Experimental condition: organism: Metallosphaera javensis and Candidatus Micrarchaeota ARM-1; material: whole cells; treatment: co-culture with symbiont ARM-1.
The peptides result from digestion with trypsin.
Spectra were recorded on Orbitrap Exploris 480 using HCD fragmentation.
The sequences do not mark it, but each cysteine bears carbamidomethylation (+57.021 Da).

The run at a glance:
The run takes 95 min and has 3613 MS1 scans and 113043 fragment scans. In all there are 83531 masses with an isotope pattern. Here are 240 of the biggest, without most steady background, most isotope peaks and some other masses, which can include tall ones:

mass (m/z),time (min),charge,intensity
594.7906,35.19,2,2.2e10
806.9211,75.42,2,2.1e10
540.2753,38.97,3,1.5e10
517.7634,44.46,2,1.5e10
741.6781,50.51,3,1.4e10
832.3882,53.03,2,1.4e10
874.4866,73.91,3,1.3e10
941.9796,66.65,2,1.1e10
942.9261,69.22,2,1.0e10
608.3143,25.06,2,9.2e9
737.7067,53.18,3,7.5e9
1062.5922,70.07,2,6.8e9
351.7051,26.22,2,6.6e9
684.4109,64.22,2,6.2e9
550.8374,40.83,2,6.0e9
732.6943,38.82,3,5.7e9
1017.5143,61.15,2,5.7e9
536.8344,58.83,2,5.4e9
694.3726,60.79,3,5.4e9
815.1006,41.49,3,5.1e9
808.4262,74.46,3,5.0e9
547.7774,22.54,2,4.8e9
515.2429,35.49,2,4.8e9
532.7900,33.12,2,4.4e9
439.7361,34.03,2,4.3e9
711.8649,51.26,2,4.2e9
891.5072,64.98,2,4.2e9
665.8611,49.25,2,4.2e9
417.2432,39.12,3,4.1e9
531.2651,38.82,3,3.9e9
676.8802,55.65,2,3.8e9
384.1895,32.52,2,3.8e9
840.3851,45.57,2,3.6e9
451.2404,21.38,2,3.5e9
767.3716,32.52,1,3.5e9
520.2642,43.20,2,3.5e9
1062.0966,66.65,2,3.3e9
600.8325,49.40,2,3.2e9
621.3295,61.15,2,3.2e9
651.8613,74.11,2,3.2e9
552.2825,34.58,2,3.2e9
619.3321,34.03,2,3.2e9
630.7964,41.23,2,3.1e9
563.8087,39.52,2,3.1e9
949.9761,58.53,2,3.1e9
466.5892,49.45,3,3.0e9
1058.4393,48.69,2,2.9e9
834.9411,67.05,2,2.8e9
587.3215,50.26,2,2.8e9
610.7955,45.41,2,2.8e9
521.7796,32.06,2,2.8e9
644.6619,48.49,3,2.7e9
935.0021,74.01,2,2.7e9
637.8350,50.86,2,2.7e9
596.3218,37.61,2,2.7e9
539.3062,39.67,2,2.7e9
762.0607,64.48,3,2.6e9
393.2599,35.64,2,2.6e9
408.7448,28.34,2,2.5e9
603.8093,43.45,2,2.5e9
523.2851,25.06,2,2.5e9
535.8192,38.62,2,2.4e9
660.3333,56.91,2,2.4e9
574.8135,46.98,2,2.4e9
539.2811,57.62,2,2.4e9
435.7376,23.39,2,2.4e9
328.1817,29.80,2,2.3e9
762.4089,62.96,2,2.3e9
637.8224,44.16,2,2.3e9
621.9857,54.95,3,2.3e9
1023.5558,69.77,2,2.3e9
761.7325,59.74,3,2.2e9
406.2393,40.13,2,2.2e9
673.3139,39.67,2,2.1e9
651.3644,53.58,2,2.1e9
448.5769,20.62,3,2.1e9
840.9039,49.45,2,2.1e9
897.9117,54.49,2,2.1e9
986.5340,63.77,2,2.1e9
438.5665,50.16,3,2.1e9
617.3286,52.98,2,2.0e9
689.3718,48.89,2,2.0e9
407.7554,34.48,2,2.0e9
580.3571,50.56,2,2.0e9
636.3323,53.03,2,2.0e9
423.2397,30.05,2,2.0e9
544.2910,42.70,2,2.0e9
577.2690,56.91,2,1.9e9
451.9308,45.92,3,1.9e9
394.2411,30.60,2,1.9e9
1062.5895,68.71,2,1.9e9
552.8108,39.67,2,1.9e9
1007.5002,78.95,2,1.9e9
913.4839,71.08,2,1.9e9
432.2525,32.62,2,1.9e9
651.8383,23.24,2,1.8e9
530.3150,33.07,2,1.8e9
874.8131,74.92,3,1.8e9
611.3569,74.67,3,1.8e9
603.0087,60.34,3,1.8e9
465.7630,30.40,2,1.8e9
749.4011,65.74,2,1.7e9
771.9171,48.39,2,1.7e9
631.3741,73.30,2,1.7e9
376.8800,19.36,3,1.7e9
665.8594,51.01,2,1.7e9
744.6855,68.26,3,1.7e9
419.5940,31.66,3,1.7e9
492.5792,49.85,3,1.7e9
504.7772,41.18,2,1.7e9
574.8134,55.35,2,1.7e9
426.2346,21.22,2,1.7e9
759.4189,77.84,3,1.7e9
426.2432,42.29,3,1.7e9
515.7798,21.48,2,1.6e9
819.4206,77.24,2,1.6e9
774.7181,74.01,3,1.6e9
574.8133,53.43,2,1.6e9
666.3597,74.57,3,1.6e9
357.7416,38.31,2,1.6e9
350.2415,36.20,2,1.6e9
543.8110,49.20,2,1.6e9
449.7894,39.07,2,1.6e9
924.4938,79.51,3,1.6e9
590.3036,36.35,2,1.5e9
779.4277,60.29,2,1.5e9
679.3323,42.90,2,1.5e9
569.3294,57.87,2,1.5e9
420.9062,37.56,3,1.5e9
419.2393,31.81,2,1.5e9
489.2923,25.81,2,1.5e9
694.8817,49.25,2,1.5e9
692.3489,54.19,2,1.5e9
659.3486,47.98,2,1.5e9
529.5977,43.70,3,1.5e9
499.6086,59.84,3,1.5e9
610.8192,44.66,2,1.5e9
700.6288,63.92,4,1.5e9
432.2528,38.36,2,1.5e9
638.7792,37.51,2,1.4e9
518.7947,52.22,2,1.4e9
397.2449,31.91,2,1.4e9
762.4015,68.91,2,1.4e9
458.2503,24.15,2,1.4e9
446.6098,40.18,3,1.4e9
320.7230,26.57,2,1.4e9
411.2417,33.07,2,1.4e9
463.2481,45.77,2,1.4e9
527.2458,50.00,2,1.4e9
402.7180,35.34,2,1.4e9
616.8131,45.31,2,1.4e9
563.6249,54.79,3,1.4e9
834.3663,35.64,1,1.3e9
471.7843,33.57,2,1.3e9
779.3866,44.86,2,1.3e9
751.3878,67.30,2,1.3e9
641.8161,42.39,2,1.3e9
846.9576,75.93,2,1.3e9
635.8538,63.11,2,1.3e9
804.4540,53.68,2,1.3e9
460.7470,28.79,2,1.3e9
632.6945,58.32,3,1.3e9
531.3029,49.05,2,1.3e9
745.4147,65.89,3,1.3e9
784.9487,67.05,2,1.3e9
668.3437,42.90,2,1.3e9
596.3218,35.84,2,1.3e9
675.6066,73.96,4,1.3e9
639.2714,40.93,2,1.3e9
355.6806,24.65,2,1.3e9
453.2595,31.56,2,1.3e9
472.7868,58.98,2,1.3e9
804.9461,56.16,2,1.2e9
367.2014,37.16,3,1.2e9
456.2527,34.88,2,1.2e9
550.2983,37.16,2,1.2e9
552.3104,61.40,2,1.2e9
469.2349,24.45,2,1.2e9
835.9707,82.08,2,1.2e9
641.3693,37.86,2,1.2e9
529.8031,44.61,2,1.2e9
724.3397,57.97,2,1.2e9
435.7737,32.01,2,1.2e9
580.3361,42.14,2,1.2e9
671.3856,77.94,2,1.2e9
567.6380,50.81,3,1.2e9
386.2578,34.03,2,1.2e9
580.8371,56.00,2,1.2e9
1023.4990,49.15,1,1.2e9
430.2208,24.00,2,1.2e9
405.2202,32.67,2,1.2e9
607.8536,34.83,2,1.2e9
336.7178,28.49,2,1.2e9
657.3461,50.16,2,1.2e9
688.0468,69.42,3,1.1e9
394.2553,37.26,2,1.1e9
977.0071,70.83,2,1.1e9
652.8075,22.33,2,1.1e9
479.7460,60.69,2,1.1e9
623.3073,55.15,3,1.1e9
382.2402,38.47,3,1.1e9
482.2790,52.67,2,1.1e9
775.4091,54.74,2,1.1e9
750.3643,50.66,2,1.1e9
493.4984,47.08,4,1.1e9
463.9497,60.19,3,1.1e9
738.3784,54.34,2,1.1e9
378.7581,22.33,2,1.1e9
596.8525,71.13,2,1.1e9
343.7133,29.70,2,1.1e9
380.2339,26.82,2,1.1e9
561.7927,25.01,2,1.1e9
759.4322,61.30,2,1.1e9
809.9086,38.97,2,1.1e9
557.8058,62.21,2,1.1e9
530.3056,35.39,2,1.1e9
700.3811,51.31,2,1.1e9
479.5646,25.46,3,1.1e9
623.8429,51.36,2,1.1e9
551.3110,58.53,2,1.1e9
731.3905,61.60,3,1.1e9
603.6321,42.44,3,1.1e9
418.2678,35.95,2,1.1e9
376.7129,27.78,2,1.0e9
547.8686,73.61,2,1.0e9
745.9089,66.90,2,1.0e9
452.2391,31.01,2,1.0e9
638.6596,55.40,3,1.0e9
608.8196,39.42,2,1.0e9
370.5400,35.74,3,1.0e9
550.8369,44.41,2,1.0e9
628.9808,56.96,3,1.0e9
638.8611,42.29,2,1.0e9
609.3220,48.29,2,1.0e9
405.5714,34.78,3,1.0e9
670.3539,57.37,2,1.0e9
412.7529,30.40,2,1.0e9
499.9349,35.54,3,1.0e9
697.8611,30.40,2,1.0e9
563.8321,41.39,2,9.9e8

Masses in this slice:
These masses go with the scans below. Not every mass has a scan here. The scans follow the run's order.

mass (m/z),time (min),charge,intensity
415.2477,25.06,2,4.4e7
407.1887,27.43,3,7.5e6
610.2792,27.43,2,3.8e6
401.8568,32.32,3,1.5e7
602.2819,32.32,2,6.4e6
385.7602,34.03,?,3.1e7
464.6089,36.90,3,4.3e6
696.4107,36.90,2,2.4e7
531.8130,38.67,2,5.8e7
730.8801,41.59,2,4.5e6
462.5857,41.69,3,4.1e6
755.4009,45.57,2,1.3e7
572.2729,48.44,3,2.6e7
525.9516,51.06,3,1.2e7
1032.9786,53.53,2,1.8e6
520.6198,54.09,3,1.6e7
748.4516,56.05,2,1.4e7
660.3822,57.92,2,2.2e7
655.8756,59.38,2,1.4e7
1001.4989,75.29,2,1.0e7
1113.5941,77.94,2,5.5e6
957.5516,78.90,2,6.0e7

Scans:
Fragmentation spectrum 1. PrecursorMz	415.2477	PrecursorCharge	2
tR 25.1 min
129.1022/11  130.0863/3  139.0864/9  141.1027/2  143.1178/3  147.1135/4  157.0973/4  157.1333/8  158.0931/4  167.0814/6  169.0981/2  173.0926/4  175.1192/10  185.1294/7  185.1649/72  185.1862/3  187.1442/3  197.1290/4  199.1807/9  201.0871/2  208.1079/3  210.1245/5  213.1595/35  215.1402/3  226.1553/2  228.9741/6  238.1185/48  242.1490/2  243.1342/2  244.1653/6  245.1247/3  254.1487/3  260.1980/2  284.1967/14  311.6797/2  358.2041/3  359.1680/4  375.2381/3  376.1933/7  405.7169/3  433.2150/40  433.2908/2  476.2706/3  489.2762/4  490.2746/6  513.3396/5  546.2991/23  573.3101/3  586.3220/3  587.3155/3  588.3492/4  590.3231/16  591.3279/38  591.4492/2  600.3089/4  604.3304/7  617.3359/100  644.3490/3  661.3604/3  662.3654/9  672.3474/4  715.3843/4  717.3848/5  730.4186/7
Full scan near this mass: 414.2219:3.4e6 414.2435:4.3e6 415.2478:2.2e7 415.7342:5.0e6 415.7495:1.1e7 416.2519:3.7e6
Sequence: VIALGGGSR (95%)
Assigned peaks: internal IA-CO at 157.1333; y1-NH3+ at 158.0931; y1+ at 175.1192; internal IA at 185.1294; a2+ at 185.1649; y5-H2O++ at 208.1079; b2+ at 213.1595; internal ALG at 242.1490; y2-NH3+ at 245.1247; b3+ at 284.1967; y4-NH3+ at 359.1680; y4+ at 376.1933; y5+ at 433.2150; y6+ at 546.2991; y7-NH3+ at 600.3089; y7+ at 617.3359; y8+ at 730.4186

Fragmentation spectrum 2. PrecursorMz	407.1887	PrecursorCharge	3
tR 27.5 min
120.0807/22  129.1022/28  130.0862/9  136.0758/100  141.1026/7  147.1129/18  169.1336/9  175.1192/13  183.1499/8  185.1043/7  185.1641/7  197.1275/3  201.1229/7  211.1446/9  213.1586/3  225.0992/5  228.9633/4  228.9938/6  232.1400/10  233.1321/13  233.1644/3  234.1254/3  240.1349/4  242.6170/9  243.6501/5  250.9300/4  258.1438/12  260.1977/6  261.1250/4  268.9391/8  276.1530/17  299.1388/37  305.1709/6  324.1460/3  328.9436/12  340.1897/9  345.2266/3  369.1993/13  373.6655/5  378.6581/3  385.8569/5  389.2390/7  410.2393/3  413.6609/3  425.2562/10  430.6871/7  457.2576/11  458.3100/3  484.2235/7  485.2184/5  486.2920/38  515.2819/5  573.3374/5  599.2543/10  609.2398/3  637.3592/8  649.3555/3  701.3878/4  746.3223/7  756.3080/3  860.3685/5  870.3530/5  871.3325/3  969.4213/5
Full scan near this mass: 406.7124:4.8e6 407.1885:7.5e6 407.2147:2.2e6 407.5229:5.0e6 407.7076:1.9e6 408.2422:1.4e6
Sequence: M[Oxidation]LVNFDDHGR (99%)
Assigned peaks: immonium F at 120.0807; y1+ at 175.1192; y3++ at 185.1043; b2-CH4SO+ at 197.1275; y2+ at 232.1400; a2+ at 233.1321; y4++ at 242.6170; b2+ at 261.1250; y3+ at 369.1993; y6++ at 373.6655; prec-CH4SO+++ at 385.8569; b4-CH4SO+ at 410.2393; y7++ at 430.6871; y4+ at 484.2235; y5+ at 599.2543; y6+ at 746.3223; y7+ at 860.3685

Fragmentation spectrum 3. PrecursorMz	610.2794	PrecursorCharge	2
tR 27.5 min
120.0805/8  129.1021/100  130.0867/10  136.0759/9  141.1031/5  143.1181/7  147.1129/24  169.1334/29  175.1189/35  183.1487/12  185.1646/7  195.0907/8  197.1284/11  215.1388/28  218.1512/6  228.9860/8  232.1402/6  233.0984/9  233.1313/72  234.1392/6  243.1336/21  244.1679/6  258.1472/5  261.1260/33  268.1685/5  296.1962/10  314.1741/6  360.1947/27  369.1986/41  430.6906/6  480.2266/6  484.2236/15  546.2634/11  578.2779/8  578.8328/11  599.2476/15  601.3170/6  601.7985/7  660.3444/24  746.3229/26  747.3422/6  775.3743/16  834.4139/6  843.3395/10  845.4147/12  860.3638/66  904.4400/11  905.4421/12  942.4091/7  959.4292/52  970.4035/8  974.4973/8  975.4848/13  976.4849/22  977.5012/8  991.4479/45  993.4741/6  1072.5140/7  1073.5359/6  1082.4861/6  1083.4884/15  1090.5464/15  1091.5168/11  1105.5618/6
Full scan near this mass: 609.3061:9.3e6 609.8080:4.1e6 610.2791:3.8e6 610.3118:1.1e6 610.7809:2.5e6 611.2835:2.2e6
The same neutral mass as scan 2, at another charge and at about the same time. Shared peaks include scan 2's y1+, y2+, y3+, y4+, y5+, y6+, y7+ and y7++.
Sequence: M[Oxidation]LVNFDDHGR (99%)
Assigned peaks: immonium F at 120.0805; y1+ at 175.1189; b2-CH4SO+ at 197.1284; y2+ at 232.1402; a2+ at 233.1313; b2+ at 261.1260; b3-CH4SO+ at 296.1962; b3+ at 360.1947; y3+ at 369.1986; y7++ at 430.6906; y4+ at 484.2236; prec-CH4SO++ at 578.2779; y5+ at 599.2476; y6+ at 746.3229; y7-NH3+ at 843.3395; y7+ at 860.3638; y8-NH3+ at 942.4091; y8+ at 959.4292; b8-H2O+ at 970.4035; y9+ at 1072.5140

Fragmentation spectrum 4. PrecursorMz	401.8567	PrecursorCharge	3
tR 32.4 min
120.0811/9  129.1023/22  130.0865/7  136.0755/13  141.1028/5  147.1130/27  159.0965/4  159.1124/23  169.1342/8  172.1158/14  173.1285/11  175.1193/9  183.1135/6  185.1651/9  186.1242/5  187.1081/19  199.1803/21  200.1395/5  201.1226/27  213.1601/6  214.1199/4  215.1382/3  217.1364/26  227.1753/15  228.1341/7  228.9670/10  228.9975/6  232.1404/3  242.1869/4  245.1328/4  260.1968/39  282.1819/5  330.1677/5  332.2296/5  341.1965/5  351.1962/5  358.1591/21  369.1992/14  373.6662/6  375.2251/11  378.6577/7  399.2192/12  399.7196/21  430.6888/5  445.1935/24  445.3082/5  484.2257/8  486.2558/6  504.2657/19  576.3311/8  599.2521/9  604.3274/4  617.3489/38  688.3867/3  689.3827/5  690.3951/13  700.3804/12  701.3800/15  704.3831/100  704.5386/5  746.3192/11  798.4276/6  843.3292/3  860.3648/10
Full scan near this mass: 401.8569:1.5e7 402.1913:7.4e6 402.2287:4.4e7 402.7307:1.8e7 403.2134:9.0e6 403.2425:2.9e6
Against scan 3, this peptide measures about 16.00 Da lighter. Shared peaks include that scan's y1+, y2+, y3+, y4+, y5+, y6+, y7+ and y7++. Shifted by that mass: scan 3's b2+ to 245.1328.
Sequence: MLVNFDDHGR (90%)
Assigned peaks: immonium F at 120.0811; y1+ at 175.1193; a2+ at 217.1364; y2+ at 232.1404; b2+ at 245.1328; y3+ at 369.1992; y6++ at 373.6662; y7++ at 430.6888; y4+ at 484.2257; y5+ at 599.2521; y6+ at 746.3192; y7-NH3+ at 843.3292; y7+ at 860.3648

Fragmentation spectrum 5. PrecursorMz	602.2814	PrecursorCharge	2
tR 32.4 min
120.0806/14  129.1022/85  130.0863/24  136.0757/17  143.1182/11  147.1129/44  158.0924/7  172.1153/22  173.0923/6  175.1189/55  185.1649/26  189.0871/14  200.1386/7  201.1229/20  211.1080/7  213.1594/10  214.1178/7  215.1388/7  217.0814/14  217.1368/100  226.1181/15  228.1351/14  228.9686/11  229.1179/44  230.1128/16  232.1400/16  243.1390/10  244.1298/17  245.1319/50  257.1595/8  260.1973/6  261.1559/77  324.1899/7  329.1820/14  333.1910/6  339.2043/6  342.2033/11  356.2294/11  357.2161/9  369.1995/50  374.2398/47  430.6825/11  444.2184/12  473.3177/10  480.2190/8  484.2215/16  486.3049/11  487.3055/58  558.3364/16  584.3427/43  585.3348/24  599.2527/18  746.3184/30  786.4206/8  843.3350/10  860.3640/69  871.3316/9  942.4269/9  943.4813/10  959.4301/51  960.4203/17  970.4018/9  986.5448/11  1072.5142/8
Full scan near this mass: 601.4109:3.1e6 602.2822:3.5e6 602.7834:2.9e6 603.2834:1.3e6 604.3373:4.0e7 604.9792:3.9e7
The same neutral mass as scan 4, at another charge and at about the same time. Shared peaks include that scan's y1+, y2+, y3+, y4+, y5+, y6+, y7+ and y7++.
Sequence: MLVNFDDHGR (99%)
Assigned peaks: immonium F at 120.0806; y1-NH3+ at 158.0924; y1+ at 175.1189; a2+ at 217.1368; y2+ at 232.1400; b2+ at 245.1319; y3+ at 369.1995; y7++ at 430.6825; y8++ at 480.2190; y4+ at 484.2215; y5+ at 599.2527; y6+ at 746.3184; y7-NH3+ at 843.3350; y7+ at 860.3640; y8+ at 959.4301; y9+ at 1072.5142

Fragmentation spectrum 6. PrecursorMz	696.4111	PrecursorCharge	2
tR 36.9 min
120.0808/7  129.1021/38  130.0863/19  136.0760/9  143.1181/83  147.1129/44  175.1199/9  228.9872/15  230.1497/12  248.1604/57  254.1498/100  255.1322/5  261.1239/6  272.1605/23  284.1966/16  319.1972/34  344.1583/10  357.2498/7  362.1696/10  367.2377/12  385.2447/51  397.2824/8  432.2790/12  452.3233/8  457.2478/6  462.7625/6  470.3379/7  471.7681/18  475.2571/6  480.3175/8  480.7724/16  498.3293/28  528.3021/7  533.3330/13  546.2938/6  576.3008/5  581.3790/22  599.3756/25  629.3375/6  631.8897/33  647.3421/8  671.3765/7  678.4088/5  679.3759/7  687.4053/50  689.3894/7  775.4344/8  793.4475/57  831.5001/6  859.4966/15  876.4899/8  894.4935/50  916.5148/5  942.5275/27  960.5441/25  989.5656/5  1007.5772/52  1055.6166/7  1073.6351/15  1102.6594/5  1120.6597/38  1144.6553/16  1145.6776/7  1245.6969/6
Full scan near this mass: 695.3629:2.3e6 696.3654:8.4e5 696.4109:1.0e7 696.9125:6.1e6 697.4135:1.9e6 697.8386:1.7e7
Sequence: EK[Methyl]IITPYTLATK (85%)
Assigned peaks: y1-H2O+ at 129.1021; y1-NH3+ at 130.0863; immonium Y at 136.0760; y1+ at 147.1129; y2-H2O+ at 230.1497; y2+ at 248.1604; b2-H2O+ at 254.1498; b2-NH3+ at 255.1322; internal PY at 261.1239; b2+ at 272.1605; y3+ at 319.1972; internal TPY-H2O at 344.1583; a3+ at 357.2498; internal TPY at 362.1696; b3-H2O+ at 367.2377; b3+ at 385.2447; y4+ at 432.2790; b8-H2O++ at 471.7681; internal ITPY at 475.2571; b4-H2O+ at 480.3175; b8++ at 480.7724; b4+ at 498.3293; y5+ at 533.3330; internal PYTLA at 546.2938; b5+ at 599.3756; y11++ at 631.8897; internal PYTLAT at 647.3421; prec-H2O++ at 687.4053; y7-H2O+ at 775.4344; y7+ at 793.4475; a7+ at 831.5001; b7+ at 859.4966; y8-H2O+ at 876.4899; y8+ at 894.4935; b8-H2O+ at 942.5275; b8+ at 960.5441; y9-H2O+ at 989.5656; y9+ at 1007.5772; b9-H2O+ at 1055.6166; y10-H2O+ at 1102.6594; y10+ at 1120.6597; b10+ at 1144.6553

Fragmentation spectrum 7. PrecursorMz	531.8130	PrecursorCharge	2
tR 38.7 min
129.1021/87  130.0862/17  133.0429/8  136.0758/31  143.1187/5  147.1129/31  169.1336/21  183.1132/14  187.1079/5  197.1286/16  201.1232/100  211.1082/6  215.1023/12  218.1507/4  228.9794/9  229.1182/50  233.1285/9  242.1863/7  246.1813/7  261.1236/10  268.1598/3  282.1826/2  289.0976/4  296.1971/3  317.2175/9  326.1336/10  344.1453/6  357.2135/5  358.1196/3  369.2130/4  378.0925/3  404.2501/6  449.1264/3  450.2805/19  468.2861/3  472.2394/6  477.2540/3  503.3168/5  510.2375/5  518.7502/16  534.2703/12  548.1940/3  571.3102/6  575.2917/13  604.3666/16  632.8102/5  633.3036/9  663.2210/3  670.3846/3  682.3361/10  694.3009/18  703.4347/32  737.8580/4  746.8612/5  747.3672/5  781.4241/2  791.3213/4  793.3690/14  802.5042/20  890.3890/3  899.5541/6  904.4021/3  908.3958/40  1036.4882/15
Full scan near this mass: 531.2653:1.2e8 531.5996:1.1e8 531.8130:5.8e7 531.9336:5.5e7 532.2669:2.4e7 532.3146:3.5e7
Sequence: YPVVTVSVAK (99%)
Assigned peaks: y1-H2O+ at 129.1021; y1-NH3+ at 130.0862; immonium Y at 136.0758; y1+ at 147.1129; y2-NH3+ at 201.1232; y2+ at 218.1507; a2+ at 233.1285; b2+ at 261.1236; internal PVV at 296.1971; y3+ at 317.2175; internal VSVA at 357.2135; y4+ at 404.2501; y9++ at 450.2805; y5+ at 503.3168; y6+ at 604.3666; y7+ at 703.4347; y8+ at 802.5042; y9+ at 899.5541

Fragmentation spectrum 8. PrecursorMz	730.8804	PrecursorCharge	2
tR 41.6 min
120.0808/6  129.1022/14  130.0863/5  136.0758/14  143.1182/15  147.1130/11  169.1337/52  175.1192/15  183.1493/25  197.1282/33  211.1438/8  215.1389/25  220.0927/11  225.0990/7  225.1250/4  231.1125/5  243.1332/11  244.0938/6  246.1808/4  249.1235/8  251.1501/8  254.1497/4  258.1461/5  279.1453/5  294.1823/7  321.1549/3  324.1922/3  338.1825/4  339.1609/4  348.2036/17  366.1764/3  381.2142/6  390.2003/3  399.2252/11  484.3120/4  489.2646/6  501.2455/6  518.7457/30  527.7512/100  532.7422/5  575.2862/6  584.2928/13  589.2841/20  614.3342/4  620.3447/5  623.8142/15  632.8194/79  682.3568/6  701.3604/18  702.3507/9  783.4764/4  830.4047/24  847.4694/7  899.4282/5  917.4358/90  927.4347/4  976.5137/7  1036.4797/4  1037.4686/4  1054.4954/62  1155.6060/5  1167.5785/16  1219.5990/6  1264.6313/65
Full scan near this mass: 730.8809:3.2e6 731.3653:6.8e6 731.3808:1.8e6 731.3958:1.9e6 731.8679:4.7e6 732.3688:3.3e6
Sequence: PVPLHSESIYYR (99%)
Assigned peaks: immonium Y at 136.0758; a2+ at 169.1337; y1+ at 175.1192; internal PL-CO at 183.1493; b2+ at 197.1282; internal PL at 211.1438; internal HS at 225.0990; internal LH at 251.1501; b3+ at 294.1823; y2-NH3+ at 321.1549; y2+ at 338.1825; internal PLH at 348.2036; y3+ at 501.2455; y8-H2O++ at 518.7457; y8++ at 527.7512; y9-H2O++ at 575.2862; y9++ at 584.2928; y4+ at 614.3342; y10-H2O++ at 623.8142; y10++ at 632.8194; y11++ at 682.3568; y5+ at 701.3604; y6+ at 830.4047; y7-H2O+ at 899.4282; y7+ at 917.4358; y8-H2O+ at 1036.4797; y8-NH3+ at 1037.4686; y8+ at 1054.4954; y9+ at 1167.5785; y10+ at 1264.6313

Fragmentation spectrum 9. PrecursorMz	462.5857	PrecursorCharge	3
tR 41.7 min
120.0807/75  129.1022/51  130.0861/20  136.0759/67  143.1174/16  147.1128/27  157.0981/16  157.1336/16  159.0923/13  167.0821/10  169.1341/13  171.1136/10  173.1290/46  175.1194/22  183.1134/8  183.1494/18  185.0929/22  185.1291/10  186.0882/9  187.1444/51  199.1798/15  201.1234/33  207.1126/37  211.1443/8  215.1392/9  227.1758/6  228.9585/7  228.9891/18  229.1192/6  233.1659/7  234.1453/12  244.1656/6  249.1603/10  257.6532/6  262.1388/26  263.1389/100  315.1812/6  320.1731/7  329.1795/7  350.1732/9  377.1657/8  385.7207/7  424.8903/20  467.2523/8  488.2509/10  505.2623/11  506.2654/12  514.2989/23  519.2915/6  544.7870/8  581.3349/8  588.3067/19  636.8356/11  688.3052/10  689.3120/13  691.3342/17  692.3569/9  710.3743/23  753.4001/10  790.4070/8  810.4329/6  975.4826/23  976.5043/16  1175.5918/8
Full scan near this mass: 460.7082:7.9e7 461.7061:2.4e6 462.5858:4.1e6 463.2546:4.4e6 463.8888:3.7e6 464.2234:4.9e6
Sequence: IPSIGQVWKDDK (99%)
Assigned peaks: y1-H2O+ at 129.1022; y1-NH3+ at 130.0861; y1+ at 147.1128; immonium W at 159.0923; a2+ at 183.1494; b2+ at 211.1443; y2+ at 262.1388; y3+ at 377.1657; y11+++ at 424.8903; y8++ at 488.2509; y4+ at 505.2623; y9++ at 544.7870; y10++ at 588.3067; y11++ at 636.8356; y5+ at 691.3342; y6+ at 790.4070; y8+ at 975.4826; y10+ at 1175.5918

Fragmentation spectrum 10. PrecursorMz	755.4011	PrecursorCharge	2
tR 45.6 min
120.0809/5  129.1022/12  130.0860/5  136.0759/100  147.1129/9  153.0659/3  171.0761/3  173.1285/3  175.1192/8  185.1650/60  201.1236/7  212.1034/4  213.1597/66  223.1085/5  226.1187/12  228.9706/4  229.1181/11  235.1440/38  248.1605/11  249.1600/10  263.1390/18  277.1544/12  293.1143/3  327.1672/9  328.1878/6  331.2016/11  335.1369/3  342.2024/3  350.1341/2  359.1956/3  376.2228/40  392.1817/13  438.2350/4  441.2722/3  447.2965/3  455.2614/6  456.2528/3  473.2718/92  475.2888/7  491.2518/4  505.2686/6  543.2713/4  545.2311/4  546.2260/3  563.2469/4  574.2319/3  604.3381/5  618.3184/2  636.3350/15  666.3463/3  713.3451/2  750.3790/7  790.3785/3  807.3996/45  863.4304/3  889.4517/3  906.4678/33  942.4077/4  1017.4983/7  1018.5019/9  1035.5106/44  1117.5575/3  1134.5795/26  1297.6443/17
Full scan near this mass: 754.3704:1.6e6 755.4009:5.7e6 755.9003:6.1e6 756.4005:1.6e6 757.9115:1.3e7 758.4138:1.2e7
Sequence: VLYVEVGNYPQTK (99%)
Assigned peaks: y1-H2O+ at 129.1022; y1-NH3+ at 130.0860; immonium Y at 136.0759; y1+ at 147.1129; a2+ at 185.1650; internal VE-CO at 201.1236; b2+ at 213.1597; internal PQ at 226.1187; internal VE at 229.1181; internal YV-CO at 235.1440; y2+ at 248.1605; internal LY-CO at 249.1600; internal YV at 263.1390; internal LY at 277.1544; internal PQT at 327.1672; internal VEV at 328.1878; internal GNY at 335.1369; y3-NH3+ at 359.1956; b3+ at 376.2228; internal YVE at 392.1817; a4+ at 447.2965; y4-H2O+ at 455.2614; y4+ at 473.2718; b4+ at 475.2888; internal YVEV at 491.2518; internal LYVE at 505.2686; b5+ at 604.3381; y5-H2O+ at 618.3184; y5+ at 636.3350; y6+ at 750.3790; y7-NH3+ at 790.3785; y7+ at 807.3996; y8+ at 906.4678; y9-H2O+ at 1017.4983; y9-H2O+ M+1 at 1018.5019; y9+ at 1035.5106; b10-NH3+ at 1117.5575; b10+ at 1134.5795; y11+ at 1297.6443

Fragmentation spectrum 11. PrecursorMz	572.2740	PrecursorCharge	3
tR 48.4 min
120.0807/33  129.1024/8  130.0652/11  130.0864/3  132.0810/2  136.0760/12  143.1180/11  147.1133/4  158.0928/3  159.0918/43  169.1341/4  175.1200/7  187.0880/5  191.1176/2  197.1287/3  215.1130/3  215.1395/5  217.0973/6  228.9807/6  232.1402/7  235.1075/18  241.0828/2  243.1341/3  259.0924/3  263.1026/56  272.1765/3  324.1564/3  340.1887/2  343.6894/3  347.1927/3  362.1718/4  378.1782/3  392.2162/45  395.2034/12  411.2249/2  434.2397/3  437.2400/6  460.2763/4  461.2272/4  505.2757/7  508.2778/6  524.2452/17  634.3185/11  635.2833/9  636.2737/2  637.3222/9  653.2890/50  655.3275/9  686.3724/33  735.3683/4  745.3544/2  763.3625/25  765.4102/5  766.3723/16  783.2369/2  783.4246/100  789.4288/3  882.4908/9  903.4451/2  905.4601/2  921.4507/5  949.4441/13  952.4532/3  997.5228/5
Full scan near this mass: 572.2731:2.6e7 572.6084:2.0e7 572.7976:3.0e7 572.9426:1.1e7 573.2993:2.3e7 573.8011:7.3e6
Sequence: SGK[Methyl]FAEEWIEEYGR (85%)
Assigned peaks: immonium F at 120.0807; immonium Y at 136.0760; y1-NH3+ at 158.0928; immonium W at 159.0918; y1+ at 175.1200; y2-NH3+ at 215.1130; y2+ at 232.1402; y3-NH3+ at 378.1782; y3+ at 395.2034; b4+ at 434.2397; b5+ at 505.2757; y4+ at 524.2452; b6+ at 634.3185; y5-H2O+ at 635.2833; y5+ at 653.2890; a7+ at 735.3683; b7-H2O+ at 745.3544; b7+ at 763.3625; y6+ at 766.3723; a8+ at 921.4507; b8+ at 949.4441; y7+ at 952.4532

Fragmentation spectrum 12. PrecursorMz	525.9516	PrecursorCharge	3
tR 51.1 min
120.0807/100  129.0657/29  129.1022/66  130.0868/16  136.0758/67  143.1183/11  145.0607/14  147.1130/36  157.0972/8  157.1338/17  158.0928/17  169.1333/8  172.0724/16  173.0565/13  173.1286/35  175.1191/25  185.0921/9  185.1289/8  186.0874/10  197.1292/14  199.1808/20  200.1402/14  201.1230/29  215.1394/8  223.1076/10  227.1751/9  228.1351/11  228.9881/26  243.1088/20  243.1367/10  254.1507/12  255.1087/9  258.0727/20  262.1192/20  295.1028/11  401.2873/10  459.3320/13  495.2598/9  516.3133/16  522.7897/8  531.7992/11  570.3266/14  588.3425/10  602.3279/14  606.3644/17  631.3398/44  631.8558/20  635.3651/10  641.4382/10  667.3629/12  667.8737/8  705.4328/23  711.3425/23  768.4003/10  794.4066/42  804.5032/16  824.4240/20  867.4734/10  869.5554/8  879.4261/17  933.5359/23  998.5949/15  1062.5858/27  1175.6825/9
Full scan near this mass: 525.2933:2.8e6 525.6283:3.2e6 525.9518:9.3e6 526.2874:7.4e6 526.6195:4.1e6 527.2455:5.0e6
Sequence: AGNASLEEVVM[Oxidation]ALKK (99%)
Assigned peaks: b2+ at 129.0657; y1-H2O+ at 129.1022; y1-NH3+ at 130.0868; y1+ at 147.1130; b3+ at 243.1088; y4+ at 459.3320; y9-H2O++ at 522.7897; y9++ at 531.7992; y10++ at 588.3425; y5+ at 606.3644; y11++ at 631.8558; y6-CH4SO+ at 641.4382; y6+ at 705.4328; y7+ at 804.5032; y8+ at 933.5359; y9-CH4SO+ at 998.5949; y9+ at 1062.5858; y10+ at 1175.6825

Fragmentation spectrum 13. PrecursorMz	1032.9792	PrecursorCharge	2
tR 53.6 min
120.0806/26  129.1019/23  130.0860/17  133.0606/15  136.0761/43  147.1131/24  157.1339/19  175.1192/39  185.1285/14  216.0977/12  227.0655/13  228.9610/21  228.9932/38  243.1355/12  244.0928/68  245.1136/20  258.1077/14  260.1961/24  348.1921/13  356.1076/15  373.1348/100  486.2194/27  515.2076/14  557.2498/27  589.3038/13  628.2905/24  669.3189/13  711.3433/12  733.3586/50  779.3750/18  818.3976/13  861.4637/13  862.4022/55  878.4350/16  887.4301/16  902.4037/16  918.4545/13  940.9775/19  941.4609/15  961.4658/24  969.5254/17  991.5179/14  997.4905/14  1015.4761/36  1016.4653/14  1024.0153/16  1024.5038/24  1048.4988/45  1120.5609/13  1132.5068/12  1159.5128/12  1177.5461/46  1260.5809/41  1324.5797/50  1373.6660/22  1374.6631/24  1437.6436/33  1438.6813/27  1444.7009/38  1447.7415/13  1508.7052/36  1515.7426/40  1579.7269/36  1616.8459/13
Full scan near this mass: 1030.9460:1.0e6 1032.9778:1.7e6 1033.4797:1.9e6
Sequence: DQEIAALM[Oxidation]ESVEGSQNTAR (99%)
Assigned peaks: internal IA-CO at 157.1339; y1+ at 175.1192; internal IA at 185.1285; a2+ at 216.0977; b2-NH3+ at 227.0655; internal EI at 243.1355; b2+ at 244.0928; internal QE at 258.1077; b3-NH3+ at 356.1076; b3+ at 373.1348; b4+ at 486.2194; b5+ at 557.2498; y5+ at 589.3038; b6+ at 628.2905; y7+ at 733.3586; y8+ at 862.4022; y9+ at 961.4658; y10+ at 1048.4988; y11+ at 1177.5461; y12-CH4SO+ at 1260.5809; y12+ at 1324.5797; y13-CH4SO+ at 1373.6660; y13-CH4SO+ M+1 at 1374.6631; y13+ at 1437.6436; y14-CH4SO+ at 1444.7009; y14+ at 1508.7052; y15-CH4SO+ at 1515.7426; y15+ at 1579.7269

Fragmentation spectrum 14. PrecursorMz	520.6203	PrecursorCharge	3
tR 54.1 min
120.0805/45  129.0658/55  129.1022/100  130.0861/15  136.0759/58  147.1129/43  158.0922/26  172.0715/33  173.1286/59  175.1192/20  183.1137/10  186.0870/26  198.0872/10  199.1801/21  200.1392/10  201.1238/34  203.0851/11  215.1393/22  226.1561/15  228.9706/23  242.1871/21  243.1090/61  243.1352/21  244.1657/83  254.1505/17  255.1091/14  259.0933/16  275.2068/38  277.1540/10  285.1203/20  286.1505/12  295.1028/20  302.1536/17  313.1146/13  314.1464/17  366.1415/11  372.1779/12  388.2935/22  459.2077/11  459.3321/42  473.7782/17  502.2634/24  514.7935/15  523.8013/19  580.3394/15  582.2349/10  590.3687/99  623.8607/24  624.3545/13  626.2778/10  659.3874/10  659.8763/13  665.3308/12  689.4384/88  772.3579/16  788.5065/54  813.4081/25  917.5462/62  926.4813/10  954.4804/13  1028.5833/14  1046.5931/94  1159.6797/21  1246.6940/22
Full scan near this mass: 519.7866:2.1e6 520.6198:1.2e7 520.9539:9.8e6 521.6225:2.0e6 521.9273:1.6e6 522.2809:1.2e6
Against scan 12, this peptide measures about 15.99 Da lighter. Recurring here: scan 12's b2+, b3+, y1+ and y4+. Shifted by that mass: scan 12's y5+ to 590.3687, y6+ to 689.4384, y7+ to 788.5065, y8+ to 917.5462, y9+ to 1046.5931.
Sequence: AGNASLEEVVMALKK (99%)
Assigned peaks: b2+ at 129.0658; y1-H2O+ at 129.1022; y1-NH3+ at 130.0861; y1+ at 147.1129; internal NA-CO at 158.0922; internal GN at 172.0715; internal SL-CO at 173.1286; internal SL-H2O at 183.1137; internal NA at 186.0870; internal SL at 201.1238; internal MA at 203.0851; internal LE-CO at 215.1393; internal LK at 242.1871; b3+ at 243.1090; internal LE at 243.1352; internal EE at 259.0933; y2+ at 275.2068; a4+ at 286.1505; internal VMA at 302.1536; b4+ at 314.1464; internal LEE at 372.1779; y3+ at 388.2935; internal SLEE at 459.2077; y4+ at 459.3321; y9-H2O++ at 514.7935; y9++ at 523.8013; y10++ at 580.3394; y5+ at 590.3687; y11++ at 623.8607; b7-NH3+ at 626.2778; y12++ at 659.3874; y6+ at 689.4384; b8+ at 772.3579; y7+ at 788.5065; y8+ at 917.5462; y9-H2O+ at 1028.5833; y9+ at 1046.5931; y10+ at 1159.6797; y11+ at 1246.6940

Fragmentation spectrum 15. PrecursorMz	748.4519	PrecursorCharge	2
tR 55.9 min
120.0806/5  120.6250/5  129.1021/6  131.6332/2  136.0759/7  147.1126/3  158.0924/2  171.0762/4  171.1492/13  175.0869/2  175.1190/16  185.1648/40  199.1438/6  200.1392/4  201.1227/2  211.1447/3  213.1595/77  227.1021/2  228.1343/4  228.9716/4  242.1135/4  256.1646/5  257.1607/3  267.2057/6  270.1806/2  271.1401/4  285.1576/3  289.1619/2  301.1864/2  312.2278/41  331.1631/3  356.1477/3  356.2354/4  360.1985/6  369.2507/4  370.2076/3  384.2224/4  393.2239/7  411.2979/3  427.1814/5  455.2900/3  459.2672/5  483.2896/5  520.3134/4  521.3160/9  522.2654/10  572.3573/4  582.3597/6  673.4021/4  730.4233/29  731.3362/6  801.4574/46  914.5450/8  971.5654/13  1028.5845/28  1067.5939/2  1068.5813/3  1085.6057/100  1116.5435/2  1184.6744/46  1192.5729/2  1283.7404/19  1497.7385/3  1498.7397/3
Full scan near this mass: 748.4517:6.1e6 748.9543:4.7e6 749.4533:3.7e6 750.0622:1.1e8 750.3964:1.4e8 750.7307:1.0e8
Sequence: VIVVGGGIAGTIVANR (99%)
Assigned peaks: y1-NH3+ at 158.0924; internal VV-CO at 171.1492; y1+ at 175.1190; a2+ at 185.1648; internal VV at 199.1438; b2+ at 213.1595; internal GGI at 228.1343; internal VVG at 256.1646; internal VGGG at 271.1401; internal VAN at 285.1576; y2+ at 289.1619; b3+ at 312.2278; y3+ at 360.1985; internal IVVG at 369.2507; b4+ at 411.2979; y4+ at 459.2672; y5+ at 572.3573; b7+ at 582.3597; y6+ at 673.4021; y7+ at 730.4233; y8+ at 801.4574; y9+ at 914.5450; y10+ at 971.5654; y11+ at 1028.5845; y12-H2O+ at 1067.5939; y12-NH3+ at 1068.5813; y12+ at 1085.6057; y13+ at 1184.6744; y14+ at 1283.7404

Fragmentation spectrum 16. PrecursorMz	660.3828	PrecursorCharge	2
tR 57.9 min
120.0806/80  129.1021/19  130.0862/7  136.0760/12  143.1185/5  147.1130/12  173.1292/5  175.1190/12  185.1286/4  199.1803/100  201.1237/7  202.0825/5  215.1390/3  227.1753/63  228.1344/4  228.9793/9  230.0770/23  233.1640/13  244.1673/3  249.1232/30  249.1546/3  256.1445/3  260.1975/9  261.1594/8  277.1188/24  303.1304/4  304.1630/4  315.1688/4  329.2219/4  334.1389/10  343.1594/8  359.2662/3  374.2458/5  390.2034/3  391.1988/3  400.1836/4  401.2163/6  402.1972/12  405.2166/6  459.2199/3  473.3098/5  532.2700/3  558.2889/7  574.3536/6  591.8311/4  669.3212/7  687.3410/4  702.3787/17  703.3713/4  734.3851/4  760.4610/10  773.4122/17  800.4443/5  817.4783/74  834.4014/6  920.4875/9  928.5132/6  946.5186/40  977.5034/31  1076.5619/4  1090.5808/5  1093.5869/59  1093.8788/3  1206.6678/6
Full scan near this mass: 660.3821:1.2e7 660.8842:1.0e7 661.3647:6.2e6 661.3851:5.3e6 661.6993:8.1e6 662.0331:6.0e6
Sequence: LLFEGVSTNVIK (99%)
Assigned peaks: immonium F at 120.0806; y1-H2O+ at 129.1021; y1-NH3+ at 130.0862; y1+ at 147.1130; a2+ at 199.1803; b2+ at 227.1753; internal LF-CO at 233.1640; internal FE-CO at 249.1232; y2+ at 260.1975; internal LF at 261.1594; internal FE at 277.1188; internal STN at 303.1304; internal TNV at 315.1688; internal FEG at 334.1389; y3+ at 359.2662; b3+ at 374.2458; internal LFE at 390.2034; internal VSTN at 402.1972; y4+ at 473.3098; y5+ at 574.3536; y7+ at 760.4610; y8-NH3+ at 800.4443; y8+ at 817.4783; y9-H2O+ at 928.5132; y9+ at 946.5186; y10-NH3+ at 1076.5619; y10+ at 1093.5869; y11+ at 1206.6678

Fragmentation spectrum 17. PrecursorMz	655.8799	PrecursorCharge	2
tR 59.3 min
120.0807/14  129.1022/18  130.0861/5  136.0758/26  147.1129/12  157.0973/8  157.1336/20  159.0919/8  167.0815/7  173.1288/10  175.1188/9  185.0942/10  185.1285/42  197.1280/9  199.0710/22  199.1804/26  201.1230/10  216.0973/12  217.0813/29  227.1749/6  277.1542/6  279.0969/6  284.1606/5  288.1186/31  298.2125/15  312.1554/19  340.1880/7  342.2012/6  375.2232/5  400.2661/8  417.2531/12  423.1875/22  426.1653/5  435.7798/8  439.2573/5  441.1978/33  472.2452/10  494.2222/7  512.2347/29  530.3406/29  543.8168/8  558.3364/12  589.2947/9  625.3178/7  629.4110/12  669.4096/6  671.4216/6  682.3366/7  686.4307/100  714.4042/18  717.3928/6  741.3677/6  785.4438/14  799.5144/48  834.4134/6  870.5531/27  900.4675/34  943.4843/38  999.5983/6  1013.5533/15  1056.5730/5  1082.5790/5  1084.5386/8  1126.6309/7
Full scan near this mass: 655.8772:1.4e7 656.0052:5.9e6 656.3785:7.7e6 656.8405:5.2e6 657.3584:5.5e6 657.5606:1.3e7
Sequence: IALIDAPLEVEK (99%)
Assigned peaks: y1-H2O+ at 129.1022; y1-NH3+ at 130.0861; y1+ at 147.1129; a2+ at 157.1336; b2+ at 185.1285; b3+ at 298.2125; y3+ at 375.2232; y6+ at 714.4042; y7+ at 785.4438; y8+ at 900.4675; y9+ at 1013.5533; y10+ at 1126.6309

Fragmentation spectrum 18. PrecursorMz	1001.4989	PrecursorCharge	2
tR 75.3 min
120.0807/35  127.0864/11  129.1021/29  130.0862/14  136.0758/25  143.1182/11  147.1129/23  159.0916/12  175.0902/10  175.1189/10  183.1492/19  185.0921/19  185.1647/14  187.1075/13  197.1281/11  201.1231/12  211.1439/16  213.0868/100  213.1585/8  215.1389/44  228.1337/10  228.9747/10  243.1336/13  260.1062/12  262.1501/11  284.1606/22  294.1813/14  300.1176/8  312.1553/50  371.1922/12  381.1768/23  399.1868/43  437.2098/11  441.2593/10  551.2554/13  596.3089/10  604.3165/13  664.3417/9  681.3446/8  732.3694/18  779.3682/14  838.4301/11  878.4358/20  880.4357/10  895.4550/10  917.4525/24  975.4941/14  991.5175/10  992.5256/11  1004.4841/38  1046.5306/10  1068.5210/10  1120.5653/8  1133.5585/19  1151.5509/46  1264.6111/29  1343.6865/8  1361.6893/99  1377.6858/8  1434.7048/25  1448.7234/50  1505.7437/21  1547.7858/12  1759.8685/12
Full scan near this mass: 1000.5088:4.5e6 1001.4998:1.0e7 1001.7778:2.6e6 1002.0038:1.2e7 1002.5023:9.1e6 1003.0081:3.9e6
Sequence: EIPDVSPLFSGQGAYFFK (99%)
Assigned peaks: immonium F at 120.0807; y1-H2O+ at 129.1021; y1-NH3+ at 130.0862; immonium Y at 136.0758; y1+ at 147.1129; internal IP-CO at 183.1492; internal SP at 185.0921; internal VS at 187.1075; internal IP at 211.1439; internal PD at 213.0868; a2+ at 215.1389; b2+ at 243.1336; internal VSP at 284.1606; y2+ at 294.1813; internal PDV at 312.1553; internal PDVS at 399.1868; y4+ at 604.3165; y12++ at 681.3446; y6+ at 732.3694; y16++ at 880.4357; y8+ at 917.4525; y9+ at 1004.4841; y10+ at 1151.5509; y12-H2O+ at 1343.6865; y12+ at 1361.6893; y13+ at 1448.7234; y14+ at 1547.7858; y16+ at 1759.8685

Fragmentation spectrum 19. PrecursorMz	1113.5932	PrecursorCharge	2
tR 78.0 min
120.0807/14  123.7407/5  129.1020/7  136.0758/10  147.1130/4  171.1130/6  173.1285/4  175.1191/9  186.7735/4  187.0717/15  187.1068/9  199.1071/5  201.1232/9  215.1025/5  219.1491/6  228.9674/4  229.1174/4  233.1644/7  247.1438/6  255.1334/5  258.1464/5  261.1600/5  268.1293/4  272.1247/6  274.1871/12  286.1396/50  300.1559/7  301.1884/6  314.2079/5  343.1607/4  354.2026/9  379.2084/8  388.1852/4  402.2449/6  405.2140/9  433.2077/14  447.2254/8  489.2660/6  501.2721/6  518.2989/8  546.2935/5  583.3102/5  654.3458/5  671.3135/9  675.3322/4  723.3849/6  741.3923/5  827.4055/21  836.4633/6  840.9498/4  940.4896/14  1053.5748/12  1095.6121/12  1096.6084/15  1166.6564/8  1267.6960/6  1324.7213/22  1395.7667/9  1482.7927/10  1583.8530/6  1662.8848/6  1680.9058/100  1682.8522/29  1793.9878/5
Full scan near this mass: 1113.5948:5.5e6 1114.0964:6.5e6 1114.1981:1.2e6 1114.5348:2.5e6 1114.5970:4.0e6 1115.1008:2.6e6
Sequence: GEVFLPTSAGTLLLGVYEGFR (99%)
Assigned peaks: immonium F at 120.0807; immonium Y at 136.0758; internal LG at 171.1130; y1+ at 175.1191; b2+ at 187.0717; internal PT at 199.1071; internal EV-CO at 201.1232; internal VF-CO at 219.1491; internal EV at 229.1174; internal FL-CO at 233.1644; internal VF at 247.1438; a3+ at 258.1464; internal FL at 261.1600; b3-H2O+ at 268.1293; b3+ at 286.1396; y3+ at 379.2084; a4+ at 405.2140; b4+ at 433.2077; a5+ at 518.2989; b5+ at 546.2935; y12-NH3++ at 654.3458; y5+ at 671.3135; y7+ at 827.4055; y16++ at 840.9498; y8+ at 940.4896; y9+ at 1053.5748; y10+ at 1166.6564; y11+ at 1267.6960; y12+ at 1324.7213; y13+ at 1395.7667; y14+ at 1482.7927; y15+ at 1583.8530; y16-H2O+ at 1662.8848; y16+ at 1680.9058; y17+ at 1793.9878

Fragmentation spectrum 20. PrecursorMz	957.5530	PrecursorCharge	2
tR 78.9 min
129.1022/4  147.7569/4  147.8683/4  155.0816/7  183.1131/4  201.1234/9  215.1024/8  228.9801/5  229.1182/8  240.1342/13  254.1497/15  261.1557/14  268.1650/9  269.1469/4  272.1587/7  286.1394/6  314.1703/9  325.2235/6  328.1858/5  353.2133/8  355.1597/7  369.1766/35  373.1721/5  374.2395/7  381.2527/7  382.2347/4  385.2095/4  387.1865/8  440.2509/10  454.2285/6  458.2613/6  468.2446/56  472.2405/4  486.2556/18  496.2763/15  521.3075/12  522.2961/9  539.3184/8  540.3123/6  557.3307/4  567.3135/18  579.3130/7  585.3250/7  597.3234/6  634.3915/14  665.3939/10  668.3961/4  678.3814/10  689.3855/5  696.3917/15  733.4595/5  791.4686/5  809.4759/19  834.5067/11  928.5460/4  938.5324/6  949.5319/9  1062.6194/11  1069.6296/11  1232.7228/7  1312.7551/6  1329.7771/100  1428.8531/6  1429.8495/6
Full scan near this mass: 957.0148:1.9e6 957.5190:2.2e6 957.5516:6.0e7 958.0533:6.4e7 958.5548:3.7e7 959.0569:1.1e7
Sequence: VDLGTVPGILDTVLFINK (99%)
Assigned peaks: y1-H2O+ at 129.1022; internal PG at 155.0816; internal TV-H2O at 183.1131; internal TV at 201.1234; b2+ at 215.1024; internal DL at 229.1182; internal VPG at 254.1497; y2+ at 261.1557; internal PGI at 268.1650; internal LGT at 272.1587; internal DLG at 286.1394; b3+ at 328.1858; y3+ at 374.2395; b4+ at 385.2095; internal DLGT at 387.1865; a5+ at 458.2613; b5-H2O+ at 468.2446; b5+ at 486.2556; internal PGILD at 496.2763; y4+ at 521.3075; a6+ at 557.3307; b6-H2O+ at 567.3135; b6+ at 585.3250; internal PGILDT at 597.3234; y5+ at 634.3915; y12++ at 665.3939; y6+ at 733.4595; y7+ at 834.5067; y8+ at 949.5319; y9+ at 1062.6194; y11+ at 1232.7228; y12-NH3+ at 1312.7551; y12+ at 1329.7771; y13+ at 1428.8531; y13+ M+1 at 1429.8495

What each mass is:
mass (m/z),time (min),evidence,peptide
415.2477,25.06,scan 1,VIALGGGSR
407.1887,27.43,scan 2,M[Oxidation]LVNFDDHGR
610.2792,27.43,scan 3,M[Oxidation]LVNFDDHGR
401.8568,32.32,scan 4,MLVNFDDHGR
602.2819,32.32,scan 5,MLVNFDDHGR
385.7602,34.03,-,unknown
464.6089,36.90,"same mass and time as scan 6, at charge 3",EK[Methyl]IITPYTLATK
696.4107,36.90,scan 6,EK[Methyl]IITPYTLATK
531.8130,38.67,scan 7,YPVVTVSVAK
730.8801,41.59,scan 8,PVPLHSESIYYR
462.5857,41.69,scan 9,IPSIGQVWKDDK
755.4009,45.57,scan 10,VLYVEVGNYPQTK
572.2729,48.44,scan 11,SGK[Methyl]FAEEWIEEYGR
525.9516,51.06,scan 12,AGNASLEEVVM[Oxidation]ALKK
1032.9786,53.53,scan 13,DQEIAALM[Oxidation]ESVEGSQNTAR
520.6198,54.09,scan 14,AGNASLEEVVMALKK
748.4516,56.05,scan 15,VIVVGGGIAGTIVANR
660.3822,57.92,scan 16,LLFEGVSTNVIK
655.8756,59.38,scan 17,IALIDAPLEVEK
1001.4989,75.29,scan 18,EIPDVSPLFSGQGAYFFK
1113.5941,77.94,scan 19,GEVFLPTSAGTLLLGVYEGFR
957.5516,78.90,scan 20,VDLGTVPGILDTVLFINK